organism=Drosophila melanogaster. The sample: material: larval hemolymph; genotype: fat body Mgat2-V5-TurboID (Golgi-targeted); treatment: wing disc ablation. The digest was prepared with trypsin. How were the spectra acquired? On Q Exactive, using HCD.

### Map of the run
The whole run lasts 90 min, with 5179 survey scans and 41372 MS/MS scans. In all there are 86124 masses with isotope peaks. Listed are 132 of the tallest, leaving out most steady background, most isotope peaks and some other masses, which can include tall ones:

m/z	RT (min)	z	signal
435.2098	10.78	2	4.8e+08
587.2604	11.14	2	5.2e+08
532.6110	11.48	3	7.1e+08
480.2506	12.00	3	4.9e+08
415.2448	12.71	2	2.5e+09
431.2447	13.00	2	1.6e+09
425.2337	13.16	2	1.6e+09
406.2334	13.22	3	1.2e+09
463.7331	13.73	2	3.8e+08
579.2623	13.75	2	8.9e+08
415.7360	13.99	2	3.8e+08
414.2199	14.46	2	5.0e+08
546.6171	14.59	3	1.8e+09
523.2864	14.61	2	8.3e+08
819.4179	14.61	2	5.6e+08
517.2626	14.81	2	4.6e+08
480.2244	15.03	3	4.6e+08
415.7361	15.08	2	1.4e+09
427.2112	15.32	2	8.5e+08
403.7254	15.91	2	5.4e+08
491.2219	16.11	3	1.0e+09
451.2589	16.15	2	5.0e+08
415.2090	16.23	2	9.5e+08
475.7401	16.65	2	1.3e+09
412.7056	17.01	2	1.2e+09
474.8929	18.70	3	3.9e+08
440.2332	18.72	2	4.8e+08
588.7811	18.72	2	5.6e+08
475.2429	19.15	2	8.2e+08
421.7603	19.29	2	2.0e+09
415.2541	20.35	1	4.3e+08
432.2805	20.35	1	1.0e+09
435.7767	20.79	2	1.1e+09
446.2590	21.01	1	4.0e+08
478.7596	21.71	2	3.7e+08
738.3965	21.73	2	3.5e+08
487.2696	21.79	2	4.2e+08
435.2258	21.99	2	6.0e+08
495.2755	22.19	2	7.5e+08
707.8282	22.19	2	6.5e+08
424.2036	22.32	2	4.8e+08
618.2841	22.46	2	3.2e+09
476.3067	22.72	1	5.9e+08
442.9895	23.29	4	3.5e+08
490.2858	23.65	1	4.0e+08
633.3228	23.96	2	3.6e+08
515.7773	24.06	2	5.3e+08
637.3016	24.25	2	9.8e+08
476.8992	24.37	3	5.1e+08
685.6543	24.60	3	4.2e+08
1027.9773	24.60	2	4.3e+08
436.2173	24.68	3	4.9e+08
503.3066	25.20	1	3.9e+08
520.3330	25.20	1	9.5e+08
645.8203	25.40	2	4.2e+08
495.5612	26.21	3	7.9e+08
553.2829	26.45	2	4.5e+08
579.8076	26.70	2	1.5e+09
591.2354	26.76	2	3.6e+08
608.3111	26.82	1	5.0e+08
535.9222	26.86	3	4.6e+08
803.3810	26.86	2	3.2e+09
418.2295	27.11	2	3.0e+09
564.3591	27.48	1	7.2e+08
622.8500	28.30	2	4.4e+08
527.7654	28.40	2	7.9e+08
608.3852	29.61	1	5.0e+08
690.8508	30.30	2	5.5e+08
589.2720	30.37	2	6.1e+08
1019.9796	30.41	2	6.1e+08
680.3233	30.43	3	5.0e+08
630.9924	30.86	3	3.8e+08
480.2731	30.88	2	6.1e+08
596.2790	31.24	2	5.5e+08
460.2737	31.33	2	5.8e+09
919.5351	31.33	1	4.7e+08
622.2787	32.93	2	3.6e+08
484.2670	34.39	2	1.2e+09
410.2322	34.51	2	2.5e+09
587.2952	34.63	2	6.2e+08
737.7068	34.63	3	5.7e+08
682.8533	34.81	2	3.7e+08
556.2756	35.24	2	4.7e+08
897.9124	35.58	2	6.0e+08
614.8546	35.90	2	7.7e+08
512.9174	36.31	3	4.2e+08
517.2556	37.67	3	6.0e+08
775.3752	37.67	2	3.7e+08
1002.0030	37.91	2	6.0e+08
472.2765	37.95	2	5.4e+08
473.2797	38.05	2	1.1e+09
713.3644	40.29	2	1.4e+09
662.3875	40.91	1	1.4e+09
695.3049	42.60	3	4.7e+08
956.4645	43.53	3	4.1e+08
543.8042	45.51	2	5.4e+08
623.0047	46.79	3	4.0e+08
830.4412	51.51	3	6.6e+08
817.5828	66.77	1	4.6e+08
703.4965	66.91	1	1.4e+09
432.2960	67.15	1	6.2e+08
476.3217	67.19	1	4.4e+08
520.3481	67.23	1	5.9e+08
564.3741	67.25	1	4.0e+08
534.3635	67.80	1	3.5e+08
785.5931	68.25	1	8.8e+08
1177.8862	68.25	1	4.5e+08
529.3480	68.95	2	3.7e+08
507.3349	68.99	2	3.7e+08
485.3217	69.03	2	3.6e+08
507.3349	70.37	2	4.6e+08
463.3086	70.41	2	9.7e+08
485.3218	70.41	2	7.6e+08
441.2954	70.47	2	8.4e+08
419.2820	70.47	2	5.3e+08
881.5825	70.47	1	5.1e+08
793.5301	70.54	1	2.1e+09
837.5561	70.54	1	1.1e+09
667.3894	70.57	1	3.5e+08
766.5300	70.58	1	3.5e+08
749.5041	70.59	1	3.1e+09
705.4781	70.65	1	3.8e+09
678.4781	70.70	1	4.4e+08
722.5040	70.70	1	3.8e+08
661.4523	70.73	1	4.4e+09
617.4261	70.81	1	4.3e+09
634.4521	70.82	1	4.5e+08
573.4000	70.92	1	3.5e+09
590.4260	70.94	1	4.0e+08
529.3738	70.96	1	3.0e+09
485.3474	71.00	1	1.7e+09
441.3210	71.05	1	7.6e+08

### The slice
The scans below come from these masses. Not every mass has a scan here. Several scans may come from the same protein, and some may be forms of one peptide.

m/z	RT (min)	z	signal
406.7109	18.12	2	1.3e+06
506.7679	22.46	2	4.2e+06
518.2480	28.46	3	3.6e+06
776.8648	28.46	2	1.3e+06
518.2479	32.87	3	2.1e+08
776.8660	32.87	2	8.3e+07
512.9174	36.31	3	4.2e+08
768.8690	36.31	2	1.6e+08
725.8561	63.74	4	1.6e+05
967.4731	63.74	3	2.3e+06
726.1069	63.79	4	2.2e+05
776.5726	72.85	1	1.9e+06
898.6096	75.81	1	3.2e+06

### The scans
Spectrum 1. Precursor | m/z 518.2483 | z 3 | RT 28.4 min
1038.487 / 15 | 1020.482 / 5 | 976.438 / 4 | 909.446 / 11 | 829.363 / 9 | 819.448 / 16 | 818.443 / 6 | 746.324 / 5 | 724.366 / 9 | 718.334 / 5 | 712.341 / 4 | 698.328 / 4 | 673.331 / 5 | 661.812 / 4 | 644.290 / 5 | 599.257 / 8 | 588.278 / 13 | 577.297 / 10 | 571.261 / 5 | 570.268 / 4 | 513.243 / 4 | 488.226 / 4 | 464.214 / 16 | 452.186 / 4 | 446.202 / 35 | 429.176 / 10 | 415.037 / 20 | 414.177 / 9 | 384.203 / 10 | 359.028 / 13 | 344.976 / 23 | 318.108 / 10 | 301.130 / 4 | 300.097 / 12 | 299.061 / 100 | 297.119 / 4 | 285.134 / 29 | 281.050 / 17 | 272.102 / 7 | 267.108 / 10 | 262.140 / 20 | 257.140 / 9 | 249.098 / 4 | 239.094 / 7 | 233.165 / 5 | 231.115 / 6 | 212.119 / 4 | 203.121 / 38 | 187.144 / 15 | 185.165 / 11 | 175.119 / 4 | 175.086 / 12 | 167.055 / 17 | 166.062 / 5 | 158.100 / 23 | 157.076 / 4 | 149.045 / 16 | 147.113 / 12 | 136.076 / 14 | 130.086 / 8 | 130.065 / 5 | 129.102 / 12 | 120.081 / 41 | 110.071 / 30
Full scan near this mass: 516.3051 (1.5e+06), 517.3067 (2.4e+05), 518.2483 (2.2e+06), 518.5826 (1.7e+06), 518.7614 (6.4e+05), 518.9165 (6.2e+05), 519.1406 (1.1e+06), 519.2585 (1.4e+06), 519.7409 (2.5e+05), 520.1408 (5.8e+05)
Match: MVFHEGQFLW[Oxidation]DK
Match confidence: 90%
Interpreted peaks:
110.071: imm H
120.081: imm F
129.102: y1-H2O
130.086: y1-NH3
147.113: y1
203.121: a2
231.115: b2
262.140: y2
384.203: int VFH
414.177: int FHE
446.202: y3-H2O
452.186: int HEGQ
464.214: y3
513.243: int VFHE
577.297: y4
588.278: y9(2+)
644.290: b5
661.812: y10(2+)
724.366: y5
829.363: b7
909.446: y7
976.438: b8
1020.482: y8-H2O
1038.487: y8

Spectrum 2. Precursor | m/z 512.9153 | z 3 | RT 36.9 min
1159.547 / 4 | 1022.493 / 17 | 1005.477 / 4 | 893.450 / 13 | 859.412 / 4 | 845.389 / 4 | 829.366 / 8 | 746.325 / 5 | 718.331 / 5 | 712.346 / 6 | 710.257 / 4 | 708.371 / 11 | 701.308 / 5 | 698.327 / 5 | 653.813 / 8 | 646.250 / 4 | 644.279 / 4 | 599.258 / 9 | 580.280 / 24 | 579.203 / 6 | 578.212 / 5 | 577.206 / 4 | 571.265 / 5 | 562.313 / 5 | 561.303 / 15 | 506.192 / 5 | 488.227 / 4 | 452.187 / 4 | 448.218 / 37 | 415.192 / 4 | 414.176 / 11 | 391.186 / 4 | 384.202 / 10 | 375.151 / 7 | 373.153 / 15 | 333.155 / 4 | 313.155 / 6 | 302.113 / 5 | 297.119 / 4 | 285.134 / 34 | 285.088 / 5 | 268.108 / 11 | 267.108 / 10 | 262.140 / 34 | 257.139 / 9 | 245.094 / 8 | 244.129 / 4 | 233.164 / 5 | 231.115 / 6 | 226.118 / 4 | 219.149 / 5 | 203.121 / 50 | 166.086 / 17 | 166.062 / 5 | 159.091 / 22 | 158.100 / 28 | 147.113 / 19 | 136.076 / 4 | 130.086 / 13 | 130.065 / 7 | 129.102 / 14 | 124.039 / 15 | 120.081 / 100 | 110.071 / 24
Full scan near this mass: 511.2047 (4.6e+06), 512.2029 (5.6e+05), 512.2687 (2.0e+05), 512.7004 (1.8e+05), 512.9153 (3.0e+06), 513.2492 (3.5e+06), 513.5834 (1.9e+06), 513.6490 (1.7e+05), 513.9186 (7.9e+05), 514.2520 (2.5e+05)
Compared with scan 1, this peptide measures about 16.00 Da lighter. The peaks in common include that scan's b2, b5, b7, y1 and y2. Shifted by that mass: scan 1's y3 to 448.218, y4 to 561.303, y5 to 708.371, y7 to 893.450, y8 to 1022.493.
Match: MVFHEGQFLWDK
Match confidence: 99%
Interpreted peaks:
110.071: imm H
120.081: imm F
129.102: y1-H2O
130.086: y1-NH3
147.113: y1
159.091: imm W
203.121: a2
231.115: b2
244.129: y2-H2O
257.139: int FH-CO
262.140: y2
267.108: int HE
285.134: int FH
302.113: int WD
333.155: int GQF
384.202: int VFH
414.176: int FHE
448.218: y3
452.187: int HEGQ
561.303: y4
580.280: y9(2+)
644.279: b5
653.813: y10(2+)
701.308: b6
708.371: y5
829.366: b7
893.450: y7
1022.493: y8
1159.547: y9

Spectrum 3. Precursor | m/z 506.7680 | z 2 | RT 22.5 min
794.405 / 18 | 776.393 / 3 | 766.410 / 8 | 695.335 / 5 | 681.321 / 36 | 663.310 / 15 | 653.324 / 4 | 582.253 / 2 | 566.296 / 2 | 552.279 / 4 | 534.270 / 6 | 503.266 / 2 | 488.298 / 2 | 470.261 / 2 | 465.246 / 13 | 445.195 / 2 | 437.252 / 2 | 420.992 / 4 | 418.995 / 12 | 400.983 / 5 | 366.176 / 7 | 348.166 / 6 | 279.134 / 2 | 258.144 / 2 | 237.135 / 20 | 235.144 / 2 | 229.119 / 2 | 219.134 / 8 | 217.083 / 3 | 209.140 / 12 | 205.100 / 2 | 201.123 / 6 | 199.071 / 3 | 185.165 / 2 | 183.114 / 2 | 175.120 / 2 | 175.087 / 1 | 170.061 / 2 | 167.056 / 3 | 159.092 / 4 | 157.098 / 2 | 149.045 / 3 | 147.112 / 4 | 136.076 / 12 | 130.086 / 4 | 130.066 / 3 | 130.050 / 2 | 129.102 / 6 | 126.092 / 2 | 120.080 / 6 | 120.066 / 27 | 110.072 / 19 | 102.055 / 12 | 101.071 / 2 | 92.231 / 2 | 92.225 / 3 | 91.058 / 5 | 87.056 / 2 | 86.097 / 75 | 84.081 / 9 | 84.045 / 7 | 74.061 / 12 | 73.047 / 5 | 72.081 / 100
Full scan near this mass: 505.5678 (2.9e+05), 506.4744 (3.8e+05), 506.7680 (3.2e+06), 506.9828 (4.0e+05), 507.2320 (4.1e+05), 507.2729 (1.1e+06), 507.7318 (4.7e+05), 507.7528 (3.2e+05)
Match: HVEVSELVT
Match confidence: 99%
Interpreted peaks:
72.081: imm V
74.061: imm T
84.045: imm E-H2O
86.097: imm L/I
102.055: y1-H2O
110.072: imm H
120.066: y1
199.071: int SE-H2O
201.123: y2-H2O
209.140: a2
217.083: int SE
219.134: y2
229.119: int VE
237.135: b2
348.166: b3-H2O
366.176: b3
437.252: a4
445.195: int EVSE
465.246: b4
534.270: b5-H2O
552.279: b5
653.324: a6
663.310: b6-H2O
681.321: b6
766.410: a7
794.405: b7

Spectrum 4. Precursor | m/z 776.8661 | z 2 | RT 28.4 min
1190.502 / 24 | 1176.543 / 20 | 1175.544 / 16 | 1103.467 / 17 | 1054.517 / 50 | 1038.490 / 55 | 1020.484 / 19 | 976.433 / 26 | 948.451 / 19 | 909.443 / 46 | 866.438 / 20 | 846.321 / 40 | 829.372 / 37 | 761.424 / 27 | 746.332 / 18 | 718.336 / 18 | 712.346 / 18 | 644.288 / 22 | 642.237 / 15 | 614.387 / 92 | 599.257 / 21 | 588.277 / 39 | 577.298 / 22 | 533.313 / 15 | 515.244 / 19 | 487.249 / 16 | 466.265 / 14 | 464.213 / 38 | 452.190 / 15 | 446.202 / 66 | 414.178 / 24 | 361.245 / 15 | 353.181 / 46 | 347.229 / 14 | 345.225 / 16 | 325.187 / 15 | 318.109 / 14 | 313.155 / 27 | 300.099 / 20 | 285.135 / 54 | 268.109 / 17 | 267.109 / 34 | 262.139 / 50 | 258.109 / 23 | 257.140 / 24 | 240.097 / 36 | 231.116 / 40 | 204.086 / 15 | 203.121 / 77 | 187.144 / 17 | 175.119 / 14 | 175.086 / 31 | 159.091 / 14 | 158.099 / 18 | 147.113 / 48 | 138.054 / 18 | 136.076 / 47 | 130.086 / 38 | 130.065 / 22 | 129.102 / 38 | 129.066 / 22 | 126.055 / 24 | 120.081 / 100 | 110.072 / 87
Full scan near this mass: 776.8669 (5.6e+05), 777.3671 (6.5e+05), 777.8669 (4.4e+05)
Same neutral mass as scan 1, in a different charge state and at about the same time. The peaks in common include that scan's b8, y1, y2, y3, y4, y7, y8 and y9(2+).
Match: MVFHEGQFLW[Oxidation]DK
Match confidence: 90%
Interpreted peaks:
110.072: imm H
120.081: imm F
129.102: y1-H2O
130.086: y1-NH3
147.113: y1
159.091: imm W
203.121: a2
231.116: b2
257.140: int FH-CO
262.139: y2
267.109: int HE
285.135: int FH
318.109: int W[Oxidation]D
414.178: int FHE
446.202: y3-H2O
452.190: int HEGQ
464.213: y3
487.249: a4
515.244: b4
577.298: y4
588.277: y9(2+)
644.288: b5
829.372: b7
909.443: y7
976.433: b8
1020.484: y8-H2O
1038.490: y8
1175.544: y9
1176.543: y9 M+1

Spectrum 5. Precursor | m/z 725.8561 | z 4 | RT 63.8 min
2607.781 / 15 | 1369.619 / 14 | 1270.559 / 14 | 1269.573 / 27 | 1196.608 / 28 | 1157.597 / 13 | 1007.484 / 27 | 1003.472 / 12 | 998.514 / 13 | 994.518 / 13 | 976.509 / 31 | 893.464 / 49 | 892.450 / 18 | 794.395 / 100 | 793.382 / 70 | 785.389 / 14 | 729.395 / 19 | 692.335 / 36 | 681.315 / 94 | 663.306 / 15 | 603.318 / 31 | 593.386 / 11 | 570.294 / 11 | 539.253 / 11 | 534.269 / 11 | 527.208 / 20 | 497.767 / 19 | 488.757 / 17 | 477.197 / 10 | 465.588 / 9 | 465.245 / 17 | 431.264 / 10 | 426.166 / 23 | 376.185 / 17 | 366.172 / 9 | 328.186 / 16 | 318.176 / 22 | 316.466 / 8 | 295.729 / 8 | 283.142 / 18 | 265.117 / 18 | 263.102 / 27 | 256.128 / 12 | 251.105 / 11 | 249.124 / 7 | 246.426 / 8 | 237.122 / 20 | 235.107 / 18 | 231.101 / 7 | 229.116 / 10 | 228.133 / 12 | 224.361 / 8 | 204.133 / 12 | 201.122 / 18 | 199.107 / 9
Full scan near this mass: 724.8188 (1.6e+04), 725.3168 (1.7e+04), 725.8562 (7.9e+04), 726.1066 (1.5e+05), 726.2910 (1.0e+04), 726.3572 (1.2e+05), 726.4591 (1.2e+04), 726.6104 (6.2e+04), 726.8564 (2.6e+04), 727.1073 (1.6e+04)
Compared with scan 3, the neutral mass is about 1887.87 Da heavier. Shared peaks include scan 3's b3, b4, b6 and b7.
Match: HVEVSELVTYFDLVDFDVTNM[Oxidation]LNGK
Match confidence: 99%
Interpreted peaks:
201.122: int VT
204.133: y2
228.133: int LN
229.116: int VE
235.107: int FD-CO
237.122: int TY-CO
263.102: int FD
265.117: int TY
318.176: y3
328.186: int VEV
366.172: b3
376.185: int FDL
426.166: int YFD
431.264: y4
465.245: b4
477.197: int VDFD
488.757: b9-H2O(2+)
497.767: b9(2+)
527.208: int TYFD
534.269: b5-H2O
570.294: b10-H2O(2+)
663.306: b6-H2O
681.315: b6
692.335: y6
793.382: y7
794.395: b7
892.450: y8
893.464: b8
976.509: b9-H2O
994.518: b9
1007.484: y9
1157.597: b10
1269.573: y11

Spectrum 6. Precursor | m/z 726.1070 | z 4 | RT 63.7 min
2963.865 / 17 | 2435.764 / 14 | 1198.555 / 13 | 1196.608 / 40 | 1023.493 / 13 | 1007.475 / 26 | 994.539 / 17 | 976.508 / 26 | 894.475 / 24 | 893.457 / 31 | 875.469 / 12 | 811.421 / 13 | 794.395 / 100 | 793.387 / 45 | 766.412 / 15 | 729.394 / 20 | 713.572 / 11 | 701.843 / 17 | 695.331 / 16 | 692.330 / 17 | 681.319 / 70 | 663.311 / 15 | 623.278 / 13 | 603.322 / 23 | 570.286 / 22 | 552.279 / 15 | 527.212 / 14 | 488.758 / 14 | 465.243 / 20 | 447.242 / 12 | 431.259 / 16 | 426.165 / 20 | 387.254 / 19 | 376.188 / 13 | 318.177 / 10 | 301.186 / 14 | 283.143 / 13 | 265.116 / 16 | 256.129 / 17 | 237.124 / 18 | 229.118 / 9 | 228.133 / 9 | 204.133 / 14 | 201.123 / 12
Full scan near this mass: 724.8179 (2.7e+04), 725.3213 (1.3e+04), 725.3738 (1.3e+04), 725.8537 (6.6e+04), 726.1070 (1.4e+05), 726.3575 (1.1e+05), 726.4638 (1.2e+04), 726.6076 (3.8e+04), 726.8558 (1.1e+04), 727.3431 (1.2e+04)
Match: HVEVSELVTYFDLVDFDVTNM[Oxidation]LNGK with an M+1 precursor
Match confidence: 99%
Interpreted peaks:
201.123: int VT
204.133: y2
228.133: int LN
229.118: int VE
237.124: int TY-CO
265.116: int TY
318.177: y3
376.188: int FDL
426.165: int YFD
431.259: y4
447.242: b8(2+)
465.243: b4
488.758: b9-H2O(2+)
527.212: int TYFD
552.279: b5
570.286: b10-H2O(2+)
663.311: b6-H2O
681.319: b6
692.330: y6
793.387: y7
794.395: b7
875.469: b8-H2O
893.457: b8
976.508: b9-H2O
994.539: b9
1007.475: y9

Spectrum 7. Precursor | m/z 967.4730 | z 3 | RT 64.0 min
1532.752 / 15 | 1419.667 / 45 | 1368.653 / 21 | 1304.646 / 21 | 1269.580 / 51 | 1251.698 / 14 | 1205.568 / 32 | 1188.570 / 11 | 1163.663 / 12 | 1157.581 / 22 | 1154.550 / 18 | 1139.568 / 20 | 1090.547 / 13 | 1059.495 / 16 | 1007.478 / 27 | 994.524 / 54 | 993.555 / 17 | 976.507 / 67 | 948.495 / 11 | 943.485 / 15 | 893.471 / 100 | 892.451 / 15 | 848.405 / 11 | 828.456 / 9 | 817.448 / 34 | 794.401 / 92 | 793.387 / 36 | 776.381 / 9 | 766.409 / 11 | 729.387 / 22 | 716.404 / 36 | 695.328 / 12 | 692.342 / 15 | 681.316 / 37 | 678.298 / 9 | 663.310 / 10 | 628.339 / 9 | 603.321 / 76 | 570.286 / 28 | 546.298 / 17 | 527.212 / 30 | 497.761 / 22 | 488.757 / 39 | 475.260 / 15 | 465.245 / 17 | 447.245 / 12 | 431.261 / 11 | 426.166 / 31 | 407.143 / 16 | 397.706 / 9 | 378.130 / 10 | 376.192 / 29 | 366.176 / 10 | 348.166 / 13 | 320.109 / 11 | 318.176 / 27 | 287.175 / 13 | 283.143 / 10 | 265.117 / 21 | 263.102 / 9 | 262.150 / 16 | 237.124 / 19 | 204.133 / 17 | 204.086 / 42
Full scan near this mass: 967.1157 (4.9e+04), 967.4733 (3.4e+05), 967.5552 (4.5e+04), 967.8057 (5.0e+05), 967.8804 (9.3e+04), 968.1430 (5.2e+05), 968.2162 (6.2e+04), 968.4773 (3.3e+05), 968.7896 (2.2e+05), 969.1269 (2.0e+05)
Same neutral mass as scan 5, in a different charge state and at about the same time. The peaks in common include that scan's y2, y3, y4, y6, y7, y8, y9 and y11.
Match: HVEVSELVTYFDLVDFDVTNM[Oxidation]LNGK
Match confidence: 99%
Interpreted peaks:
204.133: y2
237.124: int TY-CO
263.102: int FD
265.117: int TY
318.176: y3
348.166: b3-H2O
366.176: b3
378.130: int DFD
397.706: b7(2+)
426.166: int YFD
431.261: y4
447.245: b8(2+)
465.245: b4
488.757: b9-H2O(2+)
497.761: b9(2+)
527.212: int TYFD
570.286: b10-H2O(2+)
628.339: y6-CH4SO
663.310: b6-H2O
681.316: b6
692.342: y6
729.387: y7-CH4SO
766.409: a7
776.381: b7-H2O
793.387: y7
794.401: b7
828.456: y8-CH4SO
892.451: y8
893.471: b8
943.485: y9-CH4SO
976.507: b9-H2O
994.524: b9
1007.478: y9
1090.547: y10-CH4SO
1139.568: b10-H2O
1154.550: y10
1157.581: b10
1269.580: y11
1304.646: b11
1368.653: y12
1419.667: b12
1532.752: b13

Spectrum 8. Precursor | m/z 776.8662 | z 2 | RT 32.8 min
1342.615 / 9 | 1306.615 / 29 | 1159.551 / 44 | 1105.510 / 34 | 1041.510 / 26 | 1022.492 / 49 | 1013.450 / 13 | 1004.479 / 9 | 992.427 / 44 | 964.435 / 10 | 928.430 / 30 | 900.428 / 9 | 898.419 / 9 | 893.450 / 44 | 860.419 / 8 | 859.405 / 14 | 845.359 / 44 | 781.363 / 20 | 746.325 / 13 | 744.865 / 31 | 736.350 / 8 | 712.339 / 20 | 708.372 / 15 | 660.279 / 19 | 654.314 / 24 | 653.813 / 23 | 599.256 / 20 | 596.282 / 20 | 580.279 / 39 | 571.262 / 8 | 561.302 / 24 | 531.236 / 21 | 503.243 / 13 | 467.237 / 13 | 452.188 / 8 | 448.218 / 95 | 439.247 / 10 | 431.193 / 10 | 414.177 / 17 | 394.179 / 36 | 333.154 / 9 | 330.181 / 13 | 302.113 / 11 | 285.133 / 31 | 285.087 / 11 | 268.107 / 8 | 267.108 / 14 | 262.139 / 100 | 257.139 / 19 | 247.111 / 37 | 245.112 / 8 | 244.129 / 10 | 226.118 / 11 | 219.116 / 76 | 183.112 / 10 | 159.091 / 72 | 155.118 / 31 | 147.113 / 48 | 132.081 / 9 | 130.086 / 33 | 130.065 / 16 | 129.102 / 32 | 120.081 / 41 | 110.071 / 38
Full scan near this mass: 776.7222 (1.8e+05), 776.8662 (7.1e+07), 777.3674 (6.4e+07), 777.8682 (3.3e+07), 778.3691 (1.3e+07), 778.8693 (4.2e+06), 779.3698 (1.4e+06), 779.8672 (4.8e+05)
Compared with scan 2, the neutral mass is about 15.99 Da heavier. Shared peaks include scan 2's y3, y4, y5, y7, y8, y9, y9(2+) and y10(2+). Moved by the same mass: that scan's b2 to 247.111, b5 to 660.279, b7 to 845.359.
Match: M[Oxidation]VFHEGQFLWDK
Match confidence: 99%
Interpreted peaks:
110.071: imm H
120.081: imm F
129.102: y1-H2O
130.086: y1-NH3
147.113: y1
159.091: imm W
183.112: b2-CH4SO
219.116: a2
244.129: y2-H2O
245.112: y2-NH3
247.111: b2
257.139: int FH-CO
262.139: y2
267.108: int HE
285.133: int FH
302.113: int WD
330.181: b3-CH4SO
333.154: int GQF
394.179: b3
414.177: b7-H2O(2+)
431.193: y3-NH3
448.218: y3
452.188: int HEGQ
467.237: b4-CH4SO
503.243: a4
531.236: b4
561.302: y4
580.279: y9(2+)
596.282: b5-CH4SO
653.813: y10(2+)
654.314: y10(2+) M+1
660.279: b5
708.372: y5
744.865: precursor-CH4SO(2+)
781.363: b7-CH4SO
845.359: b7
893.450: y7
928.430: b8-CH4SO
964.435: a8
992.427: b8
1004.479: y8-H2O
1022.492: y8
1041.510: b9-CH4SO
1105.510: b9
1159.551: y9
1306.615: y10
1342.615: b11-CH4SO

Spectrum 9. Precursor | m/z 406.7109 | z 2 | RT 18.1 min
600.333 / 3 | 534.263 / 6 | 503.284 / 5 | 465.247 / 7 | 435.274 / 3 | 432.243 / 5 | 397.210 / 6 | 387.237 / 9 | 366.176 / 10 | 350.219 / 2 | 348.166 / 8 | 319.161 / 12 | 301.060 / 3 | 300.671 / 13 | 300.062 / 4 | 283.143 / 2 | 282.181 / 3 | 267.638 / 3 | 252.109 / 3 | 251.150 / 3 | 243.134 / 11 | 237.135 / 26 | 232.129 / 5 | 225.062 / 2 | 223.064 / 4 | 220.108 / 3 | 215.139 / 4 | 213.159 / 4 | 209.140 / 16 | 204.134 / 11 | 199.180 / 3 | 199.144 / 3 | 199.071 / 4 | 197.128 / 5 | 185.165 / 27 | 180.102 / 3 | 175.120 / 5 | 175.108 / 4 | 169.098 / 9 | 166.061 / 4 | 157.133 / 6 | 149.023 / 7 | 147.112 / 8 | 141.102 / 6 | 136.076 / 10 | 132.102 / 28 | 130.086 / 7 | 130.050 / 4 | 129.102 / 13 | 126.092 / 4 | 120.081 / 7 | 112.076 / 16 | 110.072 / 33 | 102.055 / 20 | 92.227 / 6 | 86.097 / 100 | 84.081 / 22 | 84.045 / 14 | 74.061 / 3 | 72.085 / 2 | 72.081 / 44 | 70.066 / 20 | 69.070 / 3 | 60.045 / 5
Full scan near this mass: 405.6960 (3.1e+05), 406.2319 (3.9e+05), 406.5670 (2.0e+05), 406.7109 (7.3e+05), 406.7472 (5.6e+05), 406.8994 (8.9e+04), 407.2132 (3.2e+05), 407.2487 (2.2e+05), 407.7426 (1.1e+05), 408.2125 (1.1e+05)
Compared with scan 3, the neutral mass is about 200.11 Da lighter. Recurring here: scan 3's b2, b3 and b4.
Match: HVEVSEL
Match confidence: 85%
Alternatives: something unlisted 15%
Interpreted peaks:
60.045: imm S
72.081: imm V
84.045: imm E-H2O
86.097: imm L/I
102.055: imm E
110.072: imm H
132.102: y1
209.140: a2
237.135: b2
243.134: y2-H2O
267.638: b5-H2O(2+)
348.166: b3-H2O
366.176: b3
465.247: b4
534.263: b5-H2O

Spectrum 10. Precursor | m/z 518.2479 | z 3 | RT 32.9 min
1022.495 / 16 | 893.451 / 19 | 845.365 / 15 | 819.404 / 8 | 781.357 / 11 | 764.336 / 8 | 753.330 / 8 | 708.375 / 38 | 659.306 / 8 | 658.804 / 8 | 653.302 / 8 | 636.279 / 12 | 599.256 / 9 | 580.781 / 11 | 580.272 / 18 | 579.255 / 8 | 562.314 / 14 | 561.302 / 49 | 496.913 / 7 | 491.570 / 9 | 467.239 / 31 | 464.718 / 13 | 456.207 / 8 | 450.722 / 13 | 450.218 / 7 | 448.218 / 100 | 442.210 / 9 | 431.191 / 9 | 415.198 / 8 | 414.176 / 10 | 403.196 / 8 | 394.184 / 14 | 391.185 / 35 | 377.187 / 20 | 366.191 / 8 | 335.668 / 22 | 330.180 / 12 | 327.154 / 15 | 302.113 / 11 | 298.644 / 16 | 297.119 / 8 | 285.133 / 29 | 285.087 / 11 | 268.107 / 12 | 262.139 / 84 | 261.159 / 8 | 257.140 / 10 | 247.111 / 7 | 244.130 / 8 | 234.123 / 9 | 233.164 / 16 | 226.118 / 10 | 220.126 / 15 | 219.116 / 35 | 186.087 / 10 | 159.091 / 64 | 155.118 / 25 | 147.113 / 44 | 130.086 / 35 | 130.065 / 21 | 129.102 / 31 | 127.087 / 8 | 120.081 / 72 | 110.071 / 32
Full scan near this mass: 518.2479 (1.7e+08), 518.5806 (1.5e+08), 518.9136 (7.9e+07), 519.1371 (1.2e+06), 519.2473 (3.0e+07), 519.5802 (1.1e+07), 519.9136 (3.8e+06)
The same neutral mass as scan 8, in a different charge state and at about the same time. Recurring here: scan 8's b7, y1, y2, y3, y4, y5, y7 and y8.
Match: M[Oxidation]VFHEGQFLWDK
Match confidence: 99%
Interpreted peaks:
110.071: imm H
120.081: imm F
129.102: y1-H2O
130.086: y1-NH3
147.113: y1
159.091: imm W
186.087: int GQ
219.116: a2
233.164: int FL-CO
244.130: y2-H2O
247.111: b2
257.140: int FH-CO
261.159: int FL
262.139: y2
285.133: int FH
302.113: int WD
330.180: b3-CH4SO
414.176: b7-H2O(2+)
415.198: int LWD
431.191: y3-NH3
448.218: y3
467.239: b4-CH4SO
496.913: precursor-CH4SO(3+)
561.302: y4
653.302: b6-CH4SO
708.375: y5
781.357: b7-CH4SO
819.404: y6-NH3
845.365: b7
893.451: y7
1022.495: y8

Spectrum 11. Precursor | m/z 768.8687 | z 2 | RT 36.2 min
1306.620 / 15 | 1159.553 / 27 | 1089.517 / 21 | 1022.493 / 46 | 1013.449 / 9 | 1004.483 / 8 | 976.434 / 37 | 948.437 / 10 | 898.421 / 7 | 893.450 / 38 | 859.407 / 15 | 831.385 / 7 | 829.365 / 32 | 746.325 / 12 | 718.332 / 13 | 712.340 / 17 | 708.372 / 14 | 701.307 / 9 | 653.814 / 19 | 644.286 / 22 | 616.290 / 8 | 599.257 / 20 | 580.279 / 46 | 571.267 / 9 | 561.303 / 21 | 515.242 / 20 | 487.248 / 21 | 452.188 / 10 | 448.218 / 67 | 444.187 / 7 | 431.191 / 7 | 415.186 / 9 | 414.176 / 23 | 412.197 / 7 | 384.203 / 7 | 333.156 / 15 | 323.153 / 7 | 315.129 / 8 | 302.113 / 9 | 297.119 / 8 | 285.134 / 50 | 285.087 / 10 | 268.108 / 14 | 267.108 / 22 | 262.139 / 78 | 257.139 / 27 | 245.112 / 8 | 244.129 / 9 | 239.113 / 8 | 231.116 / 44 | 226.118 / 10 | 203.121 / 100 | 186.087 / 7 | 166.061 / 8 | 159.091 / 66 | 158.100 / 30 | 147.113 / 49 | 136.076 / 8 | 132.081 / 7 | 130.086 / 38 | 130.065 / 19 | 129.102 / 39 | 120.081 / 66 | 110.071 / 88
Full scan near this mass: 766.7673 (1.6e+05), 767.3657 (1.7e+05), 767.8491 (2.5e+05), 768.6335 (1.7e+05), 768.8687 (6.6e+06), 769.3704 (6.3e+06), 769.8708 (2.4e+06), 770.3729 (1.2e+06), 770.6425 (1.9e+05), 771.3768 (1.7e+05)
The same neutral mass as scan 2, at another charge. Recurring here: that scan's y3, y4, y5, y7, y8, y9, y9(2+) and y10(2+).
Match: MVFHEGQFLWDK
Match confidence: 99%
Interpreted peaks:
110.071: imm H
120.081: imm F
129.102: y1-H2O
130.086: y1-NH3
147.113: y1
159.091: imm W
186.087: int GQ
203.121: a2
231.116: b2
239.113: int HE-CO
244.129: y2-H2O
245.112: y2-NH3
257.139: int FH-CO
262.139: y2
267.108: int HE
285.134: int FH
297.119: int EGQ-H2O
302.113: int WD
315.129: int EGQ
333.156: int GQF
384.203: int VFH
414.176: int FHE
415.186: b7(2+)
431.191: y3-NH3
448.218: y3
452.188: int HEGQ
487.248: a4
515.242: b4
561.303: y4
580.279: y9(2+)
616.290: a5
644.286: b5
653.814: y10(2+)
701.307: b6
708.372: y5
829.365: b7
893.450: y7
948.437: a8
976.434: b8
1004.483: y8-H2O
1022.493: y8
1089.517: b9
1159.553: y9
1306.620: y10

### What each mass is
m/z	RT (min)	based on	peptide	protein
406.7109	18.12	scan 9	HVEVSEL	Lsp1alpha
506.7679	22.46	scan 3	HVEVSELVT	Lsp1alpha
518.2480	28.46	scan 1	MVFHEGQFLW[Oxidation]DK	Lsp1alpha
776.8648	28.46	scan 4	MVFHEGQFLW[Oxidation]DK	Lsp1alpha
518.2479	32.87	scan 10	M[Oxidation]VFHEGQFLWDK	Lsp1alpha
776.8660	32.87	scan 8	M[Oxidation]VFHEGQFLWDK	Lsp1alpha
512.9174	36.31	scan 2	MVFHEGQFLWDK	Lsp1alpha
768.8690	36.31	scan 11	MVFHEGQFLWDK	Lsp1alpha
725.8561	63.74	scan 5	HVEVSELVTYFDLVDFDVTNM[Oxidation]LNGK	Lsp1alpha
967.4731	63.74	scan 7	HVEVSELVTYFDLVDFDVTNM[Oxidation]LNGK	Lsp1alpha
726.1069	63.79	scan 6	HVEVSELVTYFDLVDFDVTNM[Oxidation]LNGK with an M+1 precursor	Lsp1alpha
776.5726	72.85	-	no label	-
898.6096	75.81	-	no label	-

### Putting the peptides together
- Scans 1, 2, 3, 4, 5, 6, 7, 8, 9, 10 and 11: 4 peptides of Larval serum protein 1 alpha chain (Lsp1alpha, P11995). These scans cover residues 547-583 of its 816 residues.